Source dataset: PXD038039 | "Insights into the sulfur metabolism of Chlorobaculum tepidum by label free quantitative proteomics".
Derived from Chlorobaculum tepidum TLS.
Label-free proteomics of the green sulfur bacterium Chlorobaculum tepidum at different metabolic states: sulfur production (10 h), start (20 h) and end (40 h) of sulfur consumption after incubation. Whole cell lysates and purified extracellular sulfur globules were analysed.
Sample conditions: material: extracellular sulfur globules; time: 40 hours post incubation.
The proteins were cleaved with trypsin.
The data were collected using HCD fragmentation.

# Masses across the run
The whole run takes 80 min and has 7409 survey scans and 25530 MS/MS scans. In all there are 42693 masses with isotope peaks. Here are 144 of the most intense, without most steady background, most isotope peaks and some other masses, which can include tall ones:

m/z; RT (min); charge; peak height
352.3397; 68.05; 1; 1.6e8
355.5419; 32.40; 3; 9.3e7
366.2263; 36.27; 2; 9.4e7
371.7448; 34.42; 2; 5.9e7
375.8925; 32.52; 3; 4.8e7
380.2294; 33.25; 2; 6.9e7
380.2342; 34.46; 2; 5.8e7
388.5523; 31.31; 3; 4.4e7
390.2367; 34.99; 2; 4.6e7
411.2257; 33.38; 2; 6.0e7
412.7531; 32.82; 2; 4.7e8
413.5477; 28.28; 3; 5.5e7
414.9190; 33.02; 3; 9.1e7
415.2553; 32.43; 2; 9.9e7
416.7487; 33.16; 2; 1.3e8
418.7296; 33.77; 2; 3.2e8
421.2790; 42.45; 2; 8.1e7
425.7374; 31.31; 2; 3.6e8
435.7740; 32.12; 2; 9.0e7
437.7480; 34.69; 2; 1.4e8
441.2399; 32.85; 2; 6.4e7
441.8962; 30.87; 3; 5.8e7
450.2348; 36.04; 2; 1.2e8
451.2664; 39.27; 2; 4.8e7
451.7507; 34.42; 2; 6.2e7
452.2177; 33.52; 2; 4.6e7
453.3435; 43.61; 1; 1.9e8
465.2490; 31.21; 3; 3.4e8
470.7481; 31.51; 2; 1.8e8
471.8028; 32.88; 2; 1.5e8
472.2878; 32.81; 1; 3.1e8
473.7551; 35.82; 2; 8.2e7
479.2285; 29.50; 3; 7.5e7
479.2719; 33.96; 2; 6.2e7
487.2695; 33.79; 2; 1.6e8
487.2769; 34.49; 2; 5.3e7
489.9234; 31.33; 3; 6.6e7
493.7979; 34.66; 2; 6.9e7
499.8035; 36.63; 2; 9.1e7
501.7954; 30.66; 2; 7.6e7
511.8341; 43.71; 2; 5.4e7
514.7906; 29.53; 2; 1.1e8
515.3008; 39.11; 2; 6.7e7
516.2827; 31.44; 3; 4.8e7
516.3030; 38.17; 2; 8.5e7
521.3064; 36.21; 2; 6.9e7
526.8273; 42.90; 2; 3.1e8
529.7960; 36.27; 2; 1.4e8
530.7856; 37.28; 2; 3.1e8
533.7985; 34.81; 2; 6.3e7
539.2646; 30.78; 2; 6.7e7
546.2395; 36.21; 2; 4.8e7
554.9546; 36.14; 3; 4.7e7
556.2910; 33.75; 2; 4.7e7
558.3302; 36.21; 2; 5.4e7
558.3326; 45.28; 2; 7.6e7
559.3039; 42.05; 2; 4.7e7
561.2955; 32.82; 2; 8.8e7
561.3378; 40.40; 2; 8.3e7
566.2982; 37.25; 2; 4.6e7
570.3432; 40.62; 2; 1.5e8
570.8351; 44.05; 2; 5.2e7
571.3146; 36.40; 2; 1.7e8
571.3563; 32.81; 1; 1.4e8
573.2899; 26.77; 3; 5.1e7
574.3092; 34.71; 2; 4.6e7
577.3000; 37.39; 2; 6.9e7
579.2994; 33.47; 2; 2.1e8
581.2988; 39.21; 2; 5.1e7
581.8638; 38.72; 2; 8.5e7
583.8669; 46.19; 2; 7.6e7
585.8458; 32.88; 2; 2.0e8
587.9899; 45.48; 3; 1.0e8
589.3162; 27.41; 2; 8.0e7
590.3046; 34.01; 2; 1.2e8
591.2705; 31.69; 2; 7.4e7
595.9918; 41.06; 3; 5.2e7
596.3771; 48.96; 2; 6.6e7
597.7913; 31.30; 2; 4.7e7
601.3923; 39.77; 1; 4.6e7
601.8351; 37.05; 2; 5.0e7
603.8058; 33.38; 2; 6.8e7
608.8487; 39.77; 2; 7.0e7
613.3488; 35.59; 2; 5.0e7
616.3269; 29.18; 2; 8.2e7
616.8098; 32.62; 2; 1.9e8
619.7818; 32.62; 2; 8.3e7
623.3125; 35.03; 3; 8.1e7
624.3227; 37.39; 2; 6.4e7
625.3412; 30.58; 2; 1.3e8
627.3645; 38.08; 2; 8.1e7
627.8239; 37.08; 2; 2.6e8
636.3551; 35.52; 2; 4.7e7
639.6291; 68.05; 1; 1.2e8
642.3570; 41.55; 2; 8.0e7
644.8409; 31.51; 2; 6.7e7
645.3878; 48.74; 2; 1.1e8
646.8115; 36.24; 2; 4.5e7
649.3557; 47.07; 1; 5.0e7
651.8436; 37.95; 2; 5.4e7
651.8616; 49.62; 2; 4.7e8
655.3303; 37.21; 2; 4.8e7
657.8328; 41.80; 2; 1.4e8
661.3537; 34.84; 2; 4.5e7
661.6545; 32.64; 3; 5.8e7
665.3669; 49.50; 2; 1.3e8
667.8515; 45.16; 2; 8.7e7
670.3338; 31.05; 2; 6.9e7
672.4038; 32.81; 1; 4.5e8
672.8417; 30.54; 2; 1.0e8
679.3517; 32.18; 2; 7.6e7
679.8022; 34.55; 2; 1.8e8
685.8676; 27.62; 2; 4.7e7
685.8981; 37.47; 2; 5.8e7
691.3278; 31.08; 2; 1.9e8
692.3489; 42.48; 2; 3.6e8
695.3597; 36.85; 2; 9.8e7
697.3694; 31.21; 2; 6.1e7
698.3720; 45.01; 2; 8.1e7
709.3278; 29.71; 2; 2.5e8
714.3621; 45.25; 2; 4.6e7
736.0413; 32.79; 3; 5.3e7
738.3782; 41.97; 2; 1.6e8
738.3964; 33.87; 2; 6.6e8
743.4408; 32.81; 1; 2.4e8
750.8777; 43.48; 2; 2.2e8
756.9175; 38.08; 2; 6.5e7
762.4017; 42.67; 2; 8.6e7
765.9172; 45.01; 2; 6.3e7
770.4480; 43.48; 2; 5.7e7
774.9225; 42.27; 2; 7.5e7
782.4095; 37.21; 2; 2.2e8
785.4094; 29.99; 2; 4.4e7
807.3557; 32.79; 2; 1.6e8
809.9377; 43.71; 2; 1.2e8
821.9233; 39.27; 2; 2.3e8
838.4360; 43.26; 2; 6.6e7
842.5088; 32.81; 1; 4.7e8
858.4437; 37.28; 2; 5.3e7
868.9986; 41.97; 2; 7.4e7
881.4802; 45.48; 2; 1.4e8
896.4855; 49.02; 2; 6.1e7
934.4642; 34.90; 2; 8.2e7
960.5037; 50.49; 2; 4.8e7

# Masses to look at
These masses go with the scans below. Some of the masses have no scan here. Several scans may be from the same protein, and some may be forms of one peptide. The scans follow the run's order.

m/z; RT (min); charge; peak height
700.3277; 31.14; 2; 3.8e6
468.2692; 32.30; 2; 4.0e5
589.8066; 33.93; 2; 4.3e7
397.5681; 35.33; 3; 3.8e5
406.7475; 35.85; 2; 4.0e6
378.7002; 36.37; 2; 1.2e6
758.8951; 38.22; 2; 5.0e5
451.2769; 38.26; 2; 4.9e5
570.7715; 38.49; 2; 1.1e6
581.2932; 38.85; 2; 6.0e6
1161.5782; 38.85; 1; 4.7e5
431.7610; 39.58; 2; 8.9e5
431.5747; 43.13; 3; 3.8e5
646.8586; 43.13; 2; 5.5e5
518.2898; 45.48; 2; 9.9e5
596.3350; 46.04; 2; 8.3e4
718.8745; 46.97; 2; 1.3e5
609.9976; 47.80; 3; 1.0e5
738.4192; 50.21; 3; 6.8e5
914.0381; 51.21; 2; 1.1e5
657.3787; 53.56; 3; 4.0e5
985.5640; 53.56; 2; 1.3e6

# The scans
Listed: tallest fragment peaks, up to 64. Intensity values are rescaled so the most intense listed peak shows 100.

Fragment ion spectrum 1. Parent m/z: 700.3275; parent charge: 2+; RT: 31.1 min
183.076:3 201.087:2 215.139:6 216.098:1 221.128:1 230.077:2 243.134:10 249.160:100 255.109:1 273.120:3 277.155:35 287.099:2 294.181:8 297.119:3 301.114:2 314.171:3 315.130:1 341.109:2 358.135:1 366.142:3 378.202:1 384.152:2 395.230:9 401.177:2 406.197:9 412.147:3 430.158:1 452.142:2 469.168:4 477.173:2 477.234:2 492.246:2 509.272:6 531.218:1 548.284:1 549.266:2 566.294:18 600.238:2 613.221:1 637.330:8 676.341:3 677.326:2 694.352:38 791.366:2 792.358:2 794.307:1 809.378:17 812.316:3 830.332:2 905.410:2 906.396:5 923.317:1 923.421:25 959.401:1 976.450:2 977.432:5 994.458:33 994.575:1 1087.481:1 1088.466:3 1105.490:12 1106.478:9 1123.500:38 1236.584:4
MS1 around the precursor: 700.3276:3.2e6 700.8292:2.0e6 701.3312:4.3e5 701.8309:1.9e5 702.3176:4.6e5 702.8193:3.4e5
Matches:
- YLEANDGAGNTFK (prob. 99%)
From: K(+)-insensitive pyrophosphate-energized proton pump (hppA, Q8KDT8)
Ion assignments: 249.160 [a2]; 694.352 [y7]; 1123.500 [y11]; 277.155 [b2]; 994.458 [y10]; 923.421 [y9]; 566.294 [y5]; 809.378 [y8]; 1105.490 [y11-H2O]; 243.134 [int LE]; 1106.478 [b11]; 406.197 [b3]; 395.230 [y3]; 294.181 [y2]; 637.330 [y6]; 509.272 [y4]; 215.139 [int LE-CO]; 906.396 [y9-NH3]; 977.432 [y10-NH3]; 1236.584 [y12]; 1088.466 [b11-H2O]; 297.119 [int EAN-H2O]; 273.120 [int GNT]; 314.171 [int LEA]; 183.076 [int EA-H2O]; 676.341 [y7-H2O]; 201.087 [int EA]; 791.366 [y8-H2O]; 549.266 [y5-NH3]; 677.326 [y7-NH3]; 976.450 [y10-H2O]; 905.410 [y9-H2O]; 492.246 [y4-NH3]; 477.234 [b4]; 301.114 [int AND]; 230.077 [int ND]; 287.099 [int NDG]; 792.358 [y8-NH3]; 216.098 [int NT]; 430.158 [int EAND]; 548.284 [y5-H2O]; 315.130 [int EAN]; 255.109 [int GNT-H2O]; 378.202 [a3]; 358.135 [int ANDG]

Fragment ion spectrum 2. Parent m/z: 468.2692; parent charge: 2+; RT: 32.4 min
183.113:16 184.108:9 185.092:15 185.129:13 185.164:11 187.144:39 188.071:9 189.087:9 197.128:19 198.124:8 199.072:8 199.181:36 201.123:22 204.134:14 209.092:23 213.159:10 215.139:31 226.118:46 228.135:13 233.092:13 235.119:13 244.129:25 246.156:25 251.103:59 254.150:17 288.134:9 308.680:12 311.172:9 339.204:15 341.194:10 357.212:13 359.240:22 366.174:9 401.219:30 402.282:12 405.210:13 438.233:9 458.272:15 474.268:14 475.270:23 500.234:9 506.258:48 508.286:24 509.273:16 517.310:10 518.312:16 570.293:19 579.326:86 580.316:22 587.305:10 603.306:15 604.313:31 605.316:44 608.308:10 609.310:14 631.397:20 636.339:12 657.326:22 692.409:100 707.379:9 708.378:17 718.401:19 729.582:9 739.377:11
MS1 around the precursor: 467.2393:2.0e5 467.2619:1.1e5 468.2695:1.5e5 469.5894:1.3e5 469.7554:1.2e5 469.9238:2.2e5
Matches:
- DKLAFVSR (prob. 90%)
From: Signal recognition particle receptor FtsY (ftsY, Q8KFX0)
Ion assignments: 692.409 [y6]; 579.326 [y5]; 226.118 [b2-H2O]; 244.129 [b2]; 508.286 [y4]; 339.204 [b3-H2O]; 405.210 [int AFVS]; 357.212 [b3]

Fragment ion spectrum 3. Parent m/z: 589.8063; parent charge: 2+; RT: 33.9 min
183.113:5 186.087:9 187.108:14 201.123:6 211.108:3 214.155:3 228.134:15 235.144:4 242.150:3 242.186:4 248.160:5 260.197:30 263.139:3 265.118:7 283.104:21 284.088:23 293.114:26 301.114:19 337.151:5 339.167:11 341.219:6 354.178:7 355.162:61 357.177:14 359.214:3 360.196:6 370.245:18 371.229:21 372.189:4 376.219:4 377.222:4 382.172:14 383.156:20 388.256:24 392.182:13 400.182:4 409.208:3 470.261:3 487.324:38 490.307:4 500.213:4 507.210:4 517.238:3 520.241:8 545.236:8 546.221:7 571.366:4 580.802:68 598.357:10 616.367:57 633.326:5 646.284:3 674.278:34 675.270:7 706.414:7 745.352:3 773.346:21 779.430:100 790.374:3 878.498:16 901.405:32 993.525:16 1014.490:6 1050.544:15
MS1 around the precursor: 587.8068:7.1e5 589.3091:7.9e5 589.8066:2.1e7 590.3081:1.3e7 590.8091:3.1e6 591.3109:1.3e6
Matches:
- QGDVYEVQLK (prob. 99%)
From: Putative arsenical pump-driving ATPase (CT1945, Q46366)
Ion assignments: 779.430 [y6]; 580.802 [precursor-H2O^2+]; 616.367 [y5]; 487.324 [y4]; 674.278 [b6-H2O]; 901.405 [b8-H2O]; 260.197 [y2]; 293.114 [int YE]; 388.256 [y3]; 284.088 [b3-NH3]; 283.104 [b3-H2O]; 773.346 [b7-H2O]; 371.229 [y3-NH3]; 383.156 [b4-NH3]; 301.114 [b3]; 370.245 [y3-H2O]; 878.498 [y7]; 993.525 [y8]; 1050.544 [y9]; 228.134 [int VQ]; 357.177 [int EVQ]; 382.172 [b4-H2O]; 392.182 [int VYE]; 339.167 [int EVQ-H2O]; 598.357 [y5-H2O]; 186.087 [b2]; 545.236 [b5-H2O]; 520.241 [int YEVQ]; 265.118 [int YE-CO]; 546.221 [b5-NH3]; 1014.490 [b9-H2O]; 341.219 [int VQL]; 235.144 [int VY-CO]; 400.182 [b4]; 372.189 [a4]; 242.186 [y2-H2O]; 507.210 [int DVYE]; 263.139 [int VY]; 214.155 [int QL-CO]; 242.150 [int QL]; 470.261 [int EVQL]

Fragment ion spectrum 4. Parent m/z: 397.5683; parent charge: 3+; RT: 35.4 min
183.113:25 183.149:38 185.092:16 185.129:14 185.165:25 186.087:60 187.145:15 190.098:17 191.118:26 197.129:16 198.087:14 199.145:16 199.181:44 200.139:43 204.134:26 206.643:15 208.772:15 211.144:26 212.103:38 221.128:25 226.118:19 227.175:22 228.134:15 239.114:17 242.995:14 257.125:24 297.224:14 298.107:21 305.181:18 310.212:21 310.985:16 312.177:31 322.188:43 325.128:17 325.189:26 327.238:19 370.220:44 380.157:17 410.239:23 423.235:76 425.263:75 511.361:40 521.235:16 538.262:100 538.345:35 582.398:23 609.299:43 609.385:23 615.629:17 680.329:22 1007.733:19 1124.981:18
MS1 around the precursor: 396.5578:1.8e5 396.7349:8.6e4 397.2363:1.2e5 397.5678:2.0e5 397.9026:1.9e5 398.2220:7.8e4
Matches:
- KVVIAAADTFR (prob. 99%)
From: Signal recognition particle receptor FtsY (ftsY, Q8KFX0)
Ion assignments: 538.262 [y4]; 423.235 [y3]; 322.188 [y2]; 609.299 [y5]; 511.361 [b5]; 211.144 [b2-NH3]; 582.398 [b6]; 310.212 [b3-NH3]; 327.238 [b3]; 521.235 [y4-NH3]

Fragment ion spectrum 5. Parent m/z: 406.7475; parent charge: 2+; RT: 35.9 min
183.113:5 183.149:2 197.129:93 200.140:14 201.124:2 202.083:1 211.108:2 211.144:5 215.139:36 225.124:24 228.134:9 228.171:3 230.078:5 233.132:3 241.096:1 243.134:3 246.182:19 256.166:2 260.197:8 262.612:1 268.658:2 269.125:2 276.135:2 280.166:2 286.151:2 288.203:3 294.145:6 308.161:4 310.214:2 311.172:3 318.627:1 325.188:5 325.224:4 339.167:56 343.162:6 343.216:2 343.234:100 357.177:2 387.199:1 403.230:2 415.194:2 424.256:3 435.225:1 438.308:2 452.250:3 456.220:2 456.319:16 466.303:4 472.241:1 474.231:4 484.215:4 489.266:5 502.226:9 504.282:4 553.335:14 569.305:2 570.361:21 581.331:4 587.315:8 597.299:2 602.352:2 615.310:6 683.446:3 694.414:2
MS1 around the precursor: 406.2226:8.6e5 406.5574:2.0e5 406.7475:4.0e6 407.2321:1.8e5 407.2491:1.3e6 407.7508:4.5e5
Matches:
- ELNLPVK (prob. 99%)
From: Signal recognition particle receptor FtsY (ftsY, Q8KFX0)
Ion assignments: 343.234 [y3]; 197.129 [int PV]; 339.167 [b3-H2O]; 215.139 [a2]; 225.124 [b2-H2O]; 570.361 [y5]; 246.182 [y2]; 456.319 [y4]; 200.140 [int LN-CO]; 553.335 [y5-NH3]; 228.134 [int LN]; 325.188 [int NLP]; 211.144 [int LP]; 325.224 [y3-H2O]; 683.446 [y6]; 424.256 [int NLPV]; 243.134 [b2]; 452.250 [b4-H2O]; 228.171 [y2-H2O]; 183.149 [int LP-CO]; 357.177 [b3]; 310.214 [int LPV]; 438.308 [y4-H2O]

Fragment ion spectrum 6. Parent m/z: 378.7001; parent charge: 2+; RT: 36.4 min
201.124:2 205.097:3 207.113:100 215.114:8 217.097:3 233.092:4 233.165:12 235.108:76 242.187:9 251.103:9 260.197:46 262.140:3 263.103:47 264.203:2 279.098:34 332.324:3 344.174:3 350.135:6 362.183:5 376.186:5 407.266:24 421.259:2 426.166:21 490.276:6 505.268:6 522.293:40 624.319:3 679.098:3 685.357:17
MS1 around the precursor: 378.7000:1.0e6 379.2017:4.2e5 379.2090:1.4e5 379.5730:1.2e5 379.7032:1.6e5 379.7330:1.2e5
Matches: no reliable match

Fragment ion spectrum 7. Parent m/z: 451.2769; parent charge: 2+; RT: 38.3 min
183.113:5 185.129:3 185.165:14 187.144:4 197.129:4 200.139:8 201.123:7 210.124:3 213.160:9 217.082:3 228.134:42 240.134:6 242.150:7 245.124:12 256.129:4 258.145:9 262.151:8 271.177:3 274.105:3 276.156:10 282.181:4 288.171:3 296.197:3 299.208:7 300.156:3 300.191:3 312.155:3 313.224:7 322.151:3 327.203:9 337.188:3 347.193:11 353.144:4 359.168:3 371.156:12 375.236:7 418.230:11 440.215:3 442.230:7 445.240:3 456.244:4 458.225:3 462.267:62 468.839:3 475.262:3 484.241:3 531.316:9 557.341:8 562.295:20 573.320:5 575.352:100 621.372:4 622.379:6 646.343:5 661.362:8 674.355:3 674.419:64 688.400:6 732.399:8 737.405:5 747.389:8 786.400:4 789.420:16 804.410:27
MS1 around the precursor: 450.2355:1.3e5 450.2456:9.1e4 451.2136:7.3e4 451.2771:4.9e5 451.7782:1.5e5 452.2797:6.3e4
Matches:
- GGIVLSISR (prob. 99%)
From: Signal recognition particle receptor FtsY (ftsY, Q8KFX0)
Ion assignments: 575.352 [y5]; 674.419 [y6]; 462.267 [y4]; 228.134 [b3]; 185.165 [int IV-CO]; 245.124 [y2-NH3]; 213.160 [int IV]; 327.203 [b4]; 262.151 [y2]; 557.341 [y5-H2O]; 200.139 [a3]; 201.123 [int LS]; 299.208 [a4]; 375.236 [y3]; 183.113 [int LS-H2O]; 282.181 [int VLS-H2O]; 300.191 [int VLS]; 210.124 [b3-H2O]; 445.240 [y4-NH3]

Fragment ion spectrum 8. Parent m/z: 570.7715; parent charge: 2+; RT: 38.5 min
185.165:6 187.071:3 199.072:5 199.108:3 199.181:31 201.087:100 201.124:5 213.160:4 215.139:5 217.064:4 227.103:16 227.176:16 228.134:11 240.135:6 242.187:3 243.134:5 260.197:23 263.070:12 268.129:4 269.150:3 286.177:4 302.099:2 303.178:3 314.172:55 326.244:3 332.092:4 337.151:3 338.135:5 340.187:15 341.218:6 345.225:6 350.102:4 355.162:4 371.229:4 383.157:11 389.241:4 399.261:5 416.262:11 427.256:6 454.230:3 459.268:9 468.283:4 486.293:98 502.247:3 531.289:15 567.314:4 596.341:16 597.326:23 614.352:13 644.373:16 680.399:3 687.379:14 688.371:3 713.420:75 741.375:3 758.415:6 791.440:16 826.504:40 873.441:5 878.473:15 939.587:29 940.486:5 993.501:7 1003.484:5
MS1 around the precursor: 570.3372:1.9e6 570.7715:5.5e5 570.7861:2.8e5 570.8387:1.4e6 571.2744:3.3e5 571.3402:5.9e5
Matches:
- M[Oxidation]DSFLDIQR (prob. 99%)
From: Hydrolase, alpha/beta hydrolase fold family (CT0947, Q8KDU7)
Ion assignments: 644.373 [y5]; 791.440 [y6]; 878.473 [y7]; 531.289 [y4]; 263.070 [b2]; 416.262 [y3]; 993.501 [y8]; 199.072 [b2-CH4SO]; 350.102 [b3]; 332.092 [b3-H2O]; 303.178 [y2]

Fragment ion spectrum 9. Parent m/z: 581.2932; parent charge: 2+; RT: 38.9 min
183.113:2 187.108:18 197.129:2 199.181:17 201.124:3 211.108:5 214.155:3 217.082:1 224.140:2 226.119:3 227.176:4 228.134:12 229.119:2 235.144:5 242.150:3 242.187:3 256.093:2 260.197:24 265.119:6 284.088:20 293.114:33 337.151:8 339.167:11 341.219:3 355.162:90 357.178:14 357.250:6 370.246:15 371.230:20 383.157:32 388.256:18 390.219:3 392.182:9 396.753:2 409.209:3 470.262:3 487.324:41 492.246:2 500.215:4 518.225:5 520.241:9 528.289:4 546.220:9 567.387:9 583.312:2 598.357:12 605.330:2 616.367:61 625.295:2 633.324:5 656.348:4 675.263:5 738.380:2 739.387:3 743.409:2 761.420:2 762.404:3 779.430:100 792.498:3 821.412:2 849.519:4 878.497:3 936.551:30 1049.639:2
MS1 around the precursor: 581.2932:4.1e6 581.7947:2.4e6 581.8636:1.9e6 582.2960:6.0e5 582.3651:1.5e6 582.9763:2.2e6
Relative to scan 3, this peptide measures about 17.03 Da lighter. The peaks in common include scan 3's y2, y3, y4, y5, y6 and y7. Shifted by that mass: scan 3's b3 to 284.088, b4 to 383.157.
Matches:
- [Gln->pyro-Glu]-QGDVYEVQLK (prob. 99%)
From: Putative arsenical pump-driving ATPase (CT1945, Q46366)
Ion assignments: 779.430 [y6]; 355.162 [a4]; 616.367 [y5]; 487.324 [y4]; 293.114 [int YE]; 383.157 [b4]; 260.197 [y2]; 284.088 [b3]; 371.230 [y3-NH3]; 388.256 [y3]; 370.246 [y3-H2O]; 357.178 [int EVQ]; 598.357 [y5-H2O]; 228.134 [int VQ]; 339.167 [int EVQ-H2O]; 520.241 [int YEVQ]; 392.182 [int VYE]; 546.220 [b5]; 265.119 [int YE-CO]; 518.225 [a5]; 211.108 [int EV-H2O]; 675.263 [b6]; 470.262 [int EVQL]; 242.187 [y2-H2O]; 341.219 [int VQL]; 878.497 [y7]; 242.150 [int QL]; 762.404 [y6-NH3]; 390.219 [y6^2+]; 201.124 [int EV-CO]; 214.155 [int QL-CO]; 761.420 [y6-H2O]; 256.093 [a3]; 229.119 [int EV]
Probably co-isolated: IISGPQPLPLK (2+, m/z 581.86): 227.176 [b2]; 357.250 [y3]; 567.387 [y5]; 792.498 [y7]; 849.519 [y8]; 936.551 [y9]; 1049.639 [y10]

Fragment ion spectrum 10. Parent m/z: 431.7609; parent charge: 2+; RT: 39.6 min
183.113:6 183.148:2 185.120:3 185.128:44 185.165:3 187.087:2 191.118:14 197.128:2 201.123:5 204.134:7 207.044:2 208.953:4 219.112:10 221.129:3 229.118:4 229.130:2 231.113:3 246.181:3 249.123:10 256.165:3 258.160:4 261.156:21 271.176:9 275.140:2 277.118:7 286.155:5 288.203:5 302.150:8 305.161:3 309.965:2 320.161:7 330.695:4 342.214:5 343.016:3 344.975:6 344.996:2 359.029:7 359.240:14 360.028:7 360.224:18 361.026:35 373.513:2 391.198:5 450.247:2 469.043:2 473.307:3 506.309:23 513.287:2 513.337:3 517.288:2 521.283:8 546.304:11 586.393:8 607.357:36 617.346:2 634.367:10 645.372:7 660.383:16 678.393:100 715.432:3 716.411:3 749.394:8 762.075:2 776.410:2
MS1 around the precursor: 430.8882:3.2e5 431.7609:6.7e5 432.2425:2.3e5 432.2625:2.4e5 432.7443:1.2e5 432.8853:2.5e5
Matches:
- ALATFALR (prob. 99%)
From: Prephenate dehydratase (pheA, Q8KBW6)
Ion assignments: 678.393 [y6]; 185.128 [b2]; 607.357 [y5]; 506.309 [y4]; 660.383 [y6-H2O]; 191.118 [int FA-CO]; 359.240 [y3]; 249.123 [int TF]; 219.112 [int FA]; 271.176 [y2-NH3]; 302.150 [int ATF-H2O]; 320.161 [int ATF]; 342.214 [y3-NH3]; 391.198 [int ATFA]; 288.203 [y2]; 330.695 [y6-H2O^2+]; 221.129 [int TF-CO]; 256.165 [b3]; 231.113 [int TF-H2O]
Probably co-isolated: FELIVGGK (2+, m/z 431.76): 204.134 [y2]; 261.156 [y3]; 277.118 [b2]; 360.224 [y4]; 473.307 [y5]; 586.393 [y6]; 715.432 [y7]

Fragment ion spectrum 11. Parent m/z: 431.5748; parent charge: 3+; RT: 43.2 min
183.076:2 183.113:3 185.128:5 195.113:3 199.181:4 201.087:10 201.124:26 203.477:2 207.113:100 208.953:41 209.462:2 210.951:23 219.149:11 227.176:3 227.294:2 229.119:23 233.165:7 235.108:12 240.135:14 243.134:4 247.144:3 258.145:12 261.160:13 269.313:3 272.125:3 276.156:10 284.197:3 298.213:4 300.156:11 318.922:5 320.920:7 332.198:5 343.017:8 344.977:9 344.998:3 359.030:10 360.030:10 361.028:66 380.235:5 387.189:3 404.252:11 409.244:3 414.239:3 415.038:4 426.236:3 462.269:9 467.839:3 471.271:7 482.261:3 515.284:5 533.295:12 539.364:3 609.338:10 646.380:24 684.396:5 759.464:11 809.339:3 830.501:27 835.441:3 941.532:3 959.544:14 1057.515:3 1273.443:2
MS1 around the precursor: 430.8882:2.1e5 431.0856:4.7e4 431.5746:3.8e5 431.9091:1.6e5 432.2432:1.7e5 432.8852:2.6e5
Matches:
- SFVEALLEKEK (prob. 99%)
From: Signal recognition particle receptor FtsY (ftsY, Q8KFX0)
Ion assignments: 207.113 [a2]; 830.501 [y7]; 646.380 [y5]; 959.544 [y8]; 533.295 [y4]; 258.145 [y2-H2O]; 235.108 [b2]; 759.464 [y6]; 404.252 [y3]; 300.156 [int VEA]; 276.156 [y2]; 471.271 [y8-H2O^2+]; 515.284 [y4-H2O]; 380.235 [y6^2+]; 298.213 [int ALL]; 387.189 [int EKE]; 941.532 [y8-H2O]

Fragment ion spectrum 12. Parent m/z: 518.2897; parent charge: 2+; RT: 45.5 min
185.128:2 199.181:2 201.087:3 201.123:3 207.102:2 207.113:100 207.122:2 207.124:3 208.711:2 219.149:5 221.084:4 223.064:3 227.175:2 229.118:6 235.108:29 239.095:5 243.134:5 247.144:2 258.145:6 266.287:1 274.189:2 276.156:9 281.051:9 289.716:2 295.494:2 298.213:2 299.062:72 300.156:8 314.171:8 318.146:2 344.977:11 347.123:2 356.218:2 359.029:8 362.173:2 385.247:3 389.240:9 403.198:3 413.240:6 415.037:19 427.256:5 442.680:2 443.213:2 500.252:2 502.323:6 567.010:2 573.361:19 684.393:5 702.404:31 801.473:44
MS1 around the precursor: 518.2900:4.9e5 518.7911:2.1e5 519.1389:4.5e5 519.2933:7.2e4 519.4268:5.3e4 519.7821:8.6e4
Compared with scan 11, the neutral mass is about 257.14 Da lighter. Recurring here: that scan's b2 and y2. Shifted by that mass: that scan's y5 to 389.240 (y3 here), y6 to 502.323 (y4 here), y7 to 573.361 (y5 here), y8 to 702.404 (y6 here).
Matches:
- SFVEALLEK (prob. 99%)
From: Signal recognition particle receptor FtsY (ftsY, Q8KFX0)
Ion assignments: 207.113 [a2]; 801.473 [y7]; 702.404 [y6]; 235.108 [b2]; 573.361 [y5]; 276.156 [y2]; 389.240 [y3]; 314.171 [int EAL]; 300.156 [int VEA]; 258.145 [y2-H2O]; 229.118 [int VE]; 502.323 [y4]; 413.240 [int VEAL]; 684.393 [y6-H2O]; 243.134 [int LE]; 427.256 [int EALL]; 219.149 [int FV-CO]; 201.123 [int VE-CO]; 201.087 [int EA]; 227.175 [int LL]; 247.144 [int FV]; 298.213 [int ALL]; 356.218 [int LLE]; 199.181 [int LL-CO]; 185.128 [int AL]

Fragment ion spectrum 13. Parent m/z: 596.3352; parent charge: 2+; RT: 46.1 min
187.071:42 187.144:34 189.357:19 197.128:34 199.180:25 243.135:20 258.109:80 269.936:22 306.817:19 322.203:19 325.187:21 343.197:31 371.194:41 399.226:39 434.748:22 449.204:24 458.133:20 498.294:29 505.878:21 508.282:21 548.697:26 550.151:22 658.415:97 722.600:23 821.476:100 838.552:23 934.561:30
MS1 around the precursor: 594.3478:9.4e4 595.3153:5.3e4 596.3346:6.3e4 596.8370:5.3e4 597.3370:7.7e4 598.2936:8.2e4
Matches:
- AGELYGLDILK (prob. 90%)
From: Prephenate dehydratase (pheA, Q8KBW6)
Ion assignments: 821.476 [y7]; 658.415 [y6]; 258.109 [b3]; 371.194 [b4]; 399.226 [int GLDI]; 343.197 [a4]; 934.561 [y8]; 449.204 [int YGLD]

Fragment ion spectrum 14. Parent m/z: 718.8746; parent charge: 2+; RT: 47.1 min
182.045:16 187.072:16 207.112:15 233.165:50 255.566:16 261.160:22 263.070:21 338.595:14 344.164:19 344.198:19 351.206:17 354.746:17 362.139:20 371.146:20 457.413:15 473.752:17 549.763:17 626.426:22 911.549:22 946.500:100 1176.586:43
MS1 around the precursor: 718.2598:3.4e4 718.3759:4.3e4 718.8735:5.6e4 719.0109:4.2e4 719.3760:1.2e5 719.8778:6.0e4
Matches:
- FLTEPEFADLVR (prob. 60%)
- other (prob. 40%)
From: Segregation and condensation protein B (scpB, Q8KF54), if the peptide is right
Ion assignments: 946.500 [y8]; 233.165 [a2]; 1176.586 [y10]; 261.160 [b2]; 344.198 [b3-H2O]; 473.752 [y8^2+]; 187.072 [int AD]

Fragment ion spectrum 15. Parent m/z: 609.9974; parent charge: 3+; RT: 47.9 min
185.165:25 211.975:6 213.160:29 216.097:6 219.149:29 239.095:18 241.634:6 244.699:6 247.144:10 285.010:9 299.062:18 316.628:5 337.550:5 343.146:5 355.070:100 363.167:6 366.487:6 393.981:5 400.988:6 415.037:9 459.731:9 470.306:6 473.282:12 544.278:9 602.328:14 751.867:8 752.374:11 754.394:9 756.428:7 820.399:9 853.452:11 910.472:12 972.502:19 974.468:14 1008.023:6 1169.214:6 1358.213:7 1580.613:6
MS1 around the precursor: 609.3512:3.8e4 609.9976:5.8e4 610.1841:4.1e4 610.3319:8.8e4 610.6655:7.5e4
Matches:
- VLIPGVGAFGPAM[Oxidation]EALNR (prob. 90%)
From: Imidazole glycerol phosphate synthase subunit HisH (hisH, Q8KF56)
Ion assignments: 213.160 [b2]; 185.165 [a2]; 602.328 [y5]; 974.468 [y9]; 910.472 [y9-CH4SO]; 473.282 [y4]; 752.374 [y15^2+ M+1]; 853.452 [y8-CH4SO]; 820.399 [y7]; 751.867 [y15^2+]

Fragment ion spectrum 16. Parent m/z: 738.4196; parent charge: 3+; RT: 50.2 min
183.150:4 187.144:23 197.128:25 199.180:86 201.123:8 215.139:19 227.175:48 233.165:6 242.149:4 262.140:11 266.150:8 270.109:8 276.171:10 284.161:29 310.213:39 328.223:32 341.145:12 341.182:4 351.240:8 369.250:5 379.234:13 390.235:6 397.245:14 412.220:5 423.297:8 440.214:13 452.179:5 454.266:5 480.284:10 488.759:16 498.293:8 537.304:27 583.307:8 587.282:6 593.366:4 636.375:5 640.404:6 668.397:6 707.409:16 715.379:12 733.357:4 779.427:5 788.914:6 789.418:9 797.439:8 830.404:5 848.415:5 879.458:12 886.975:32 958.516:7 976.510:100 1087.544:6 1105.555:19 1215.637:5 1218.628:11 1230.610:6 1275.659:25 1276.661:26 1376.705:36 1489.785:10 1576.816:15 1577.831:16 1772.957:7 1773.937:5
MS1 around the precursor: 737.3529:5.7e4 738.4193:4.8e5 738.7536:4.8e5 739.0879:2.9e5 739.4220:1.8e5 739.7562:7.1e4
Matches:
- IITLPVSLTGLEPGDAVFKDK (prob. 99%)
From: Putative arsenical pump-driving ATPase (CT1945, Q46366)
Ion assignments: 976.510 [y9]; 199.180 [a2]; 227.175 [b2]; 310.213 [b3-H2O]; 1376.705 [y13]; 328.223 [b3]; 886.975 [y17^2+]; 284.161 [int PVS]; 537.304 [y4]; 1276.661 [y12 M+1]; 197.128 [int PV]; 1275.659 [y12]; 187.144 [int IT-CO]; 215.139 [int IT]; 1105.555 [y10]; 488.759 [y9^2+]; 707.409 [y6]; 1577.831 [y15 M+1]; 1576.816 [y15]; 397.245 [int LPVS]; 440.214 [int PGDAV]; 341.145 [int PGDA]; 879.458 [y8]; 262.140 [y2]; 1218.628 [y11]; 1489.785 [y14]; 276.171 [int FK]; 789.418 [y15^2+ M+1]; 266.150 [int PVS-H2O]; 498.293 [int PVSLT]; 423.297 [b4-H2O]; 270.109 [int PGD]; 201.123 [int SL]; 1772.957 [y17]; 390.235 [y3]; 1087.544 [y10-H2O]; 788.914 [y15^2+]; 587.282 [int PGDAVF]; 636.375 [y5]

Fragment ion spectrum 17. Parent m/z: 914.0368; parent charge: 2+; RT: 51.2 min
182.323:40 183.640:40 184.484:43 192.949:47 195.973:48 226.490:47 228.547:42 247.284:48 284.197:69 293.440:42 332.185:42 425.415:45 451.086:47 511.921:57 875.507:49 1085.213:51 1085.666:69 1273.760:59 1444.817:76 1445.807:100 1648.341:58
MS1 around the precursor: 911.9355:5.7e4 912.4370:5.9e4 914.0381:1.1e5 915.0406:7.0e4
Matches:
- AVIVGNSTGGTLALLTALR (prob. 60%)
- other (prob. 40%)
From: Hydrolase, alpha/beta hydrolase fold family (CT0947, Q8KDU7), if the peptide is right
Ion assignments: 1444.817 [y15]; 284.197 [b3]; 1085.666 [y11]; 1273.760 [y13]

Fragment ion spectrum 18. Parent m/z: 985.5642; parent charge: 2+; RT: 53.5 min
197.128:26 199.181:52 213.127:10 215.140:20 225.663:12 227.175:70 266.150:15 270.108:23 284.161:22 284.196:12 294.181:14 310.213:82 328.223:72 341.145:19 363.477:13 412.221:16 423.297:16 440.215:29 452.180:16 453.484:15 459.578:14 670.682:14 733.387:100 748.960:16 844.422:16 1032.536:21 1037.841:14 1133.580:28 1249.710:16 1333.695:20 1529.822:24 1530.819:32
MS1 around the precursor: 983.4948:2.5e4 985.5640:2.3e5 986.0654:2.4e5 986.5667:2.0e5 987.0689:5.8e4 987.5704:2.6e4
Compared with scan 16, this peptide measures about 243.12 Da lighter. The peaks in common include that scan's b2 and b3. Moved by the same mass: scan 16's y4 to 294.181 (y2 here), y9 to 733.387 (y7 here), y12 to 1032.536 (y10 here), y13 to 1133.580 (y11 here), y15 to 1333.695 (y13 here).
Matches:
- IITLPVSLTGLEPGDAVFK (prob. 90%)
From: Putative arsenical pump-driving ATPase (CT1945, Q46366)
Ion assignments: 733.387 [y7]; 310.213 [b3-H2O]; 328.223 [b3]; 227.175 [b2]; 199.181 [a2]; 1530.819 [y15 M+1]; 440.215 [int PGDAV]; 1133.580 [y11]; 197.128 [int PV]; 1529.822 [y15]; 270.108 [int PGD]; 284.161 [int PVS]; 1032.536 [y10]; 215.140 [int IT]; 1333.695 [y13]; 341.145 [int PGDA]; 423.297 [b4-H2O]; 844.422 [y8-H2O]; 266.150 [int PVS-H2O]; 294.181 [y2]

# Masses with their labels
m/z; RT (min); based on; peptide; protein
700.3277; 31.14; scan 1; YLEANDGAGNTFK; hppA
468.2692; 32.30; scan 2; DKLAFVSR; ftsY
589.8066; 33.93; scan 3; QGDVYEVQLK; CT1945
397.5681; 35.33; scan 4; KVVIAAADTFR; ftsY
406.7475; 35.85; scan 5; ELNLPVK; ftsY
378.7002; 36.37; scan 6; no label; -
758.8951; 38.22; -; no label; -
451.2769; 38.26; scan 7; GGIVLSISR; ftsY
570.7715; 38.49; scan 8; M[Oxidation]DSFLDIQR; Hydrolase, alpha/beta hydrolase fold family (Q8KDU7)
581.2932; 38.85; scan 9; [Gln->pyro-Glu]-QGDVYEVQLK; CT1945
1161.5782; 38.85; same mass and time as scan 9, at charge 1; [Gln->pyro-Glu]-QGDVYEVQLK; CT1945
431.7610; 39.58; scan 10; ALATFALR; pheA
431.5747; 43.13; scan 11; SFVEALLEKEK; ftsY
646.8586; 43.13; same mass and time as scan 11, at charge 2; SFVEALLEKEK; ftsY
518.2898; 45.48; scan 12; SFVEALLEK; ftsY
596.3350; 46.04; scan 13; AGELYGLDILK; pheA
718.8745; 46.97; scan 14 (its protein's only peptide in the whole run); FLTEPEFADLVR (uncertain); scpB, if the peptide is right (rests on one peptide)
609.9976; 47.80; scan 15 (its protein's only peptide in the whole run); VLIPGVGAFGPAM[Oxidation]EALNR; hisH (rests on one peptide)
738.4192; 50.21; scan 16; IITLPVSLTGLEPGDAVFKDK; CT1945
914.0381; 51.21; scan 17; AVIVGNSTGGTLALLTALR (uncertain); Hydrolase, alpha/beta hydrolase fold family (Q8KDU7), if the peptide is right
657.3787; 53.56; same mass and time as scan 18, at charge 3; IITLPVSLTGLEPGDAVFK; CT1945
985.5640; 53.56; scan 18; IITLPVSLTGLEPGDAVFK; CT1945

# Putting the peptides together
- Scans 2, 4, 5, 7, 11 and 12: 6 peptides of Signal recognition particle receptor FtsY (ftsY, Q8KFX0). These scans cover residues 25-32, 142-152, 273-288 and 306-316 of its 316 residues.
- Scans 3, 9, 16 and 18: 3 peptides of Putative arsenical pump-driving ATPase (CT1945, Q46366). These scans cover residues 325-334 and 362-382 of its 405 residues.
- Scans 10 and 13: 2 peptides of Prephenate dehydratase (pheA, Q8KBW6). These scans cover residues 150-160 and 214-221 of its 280 residues.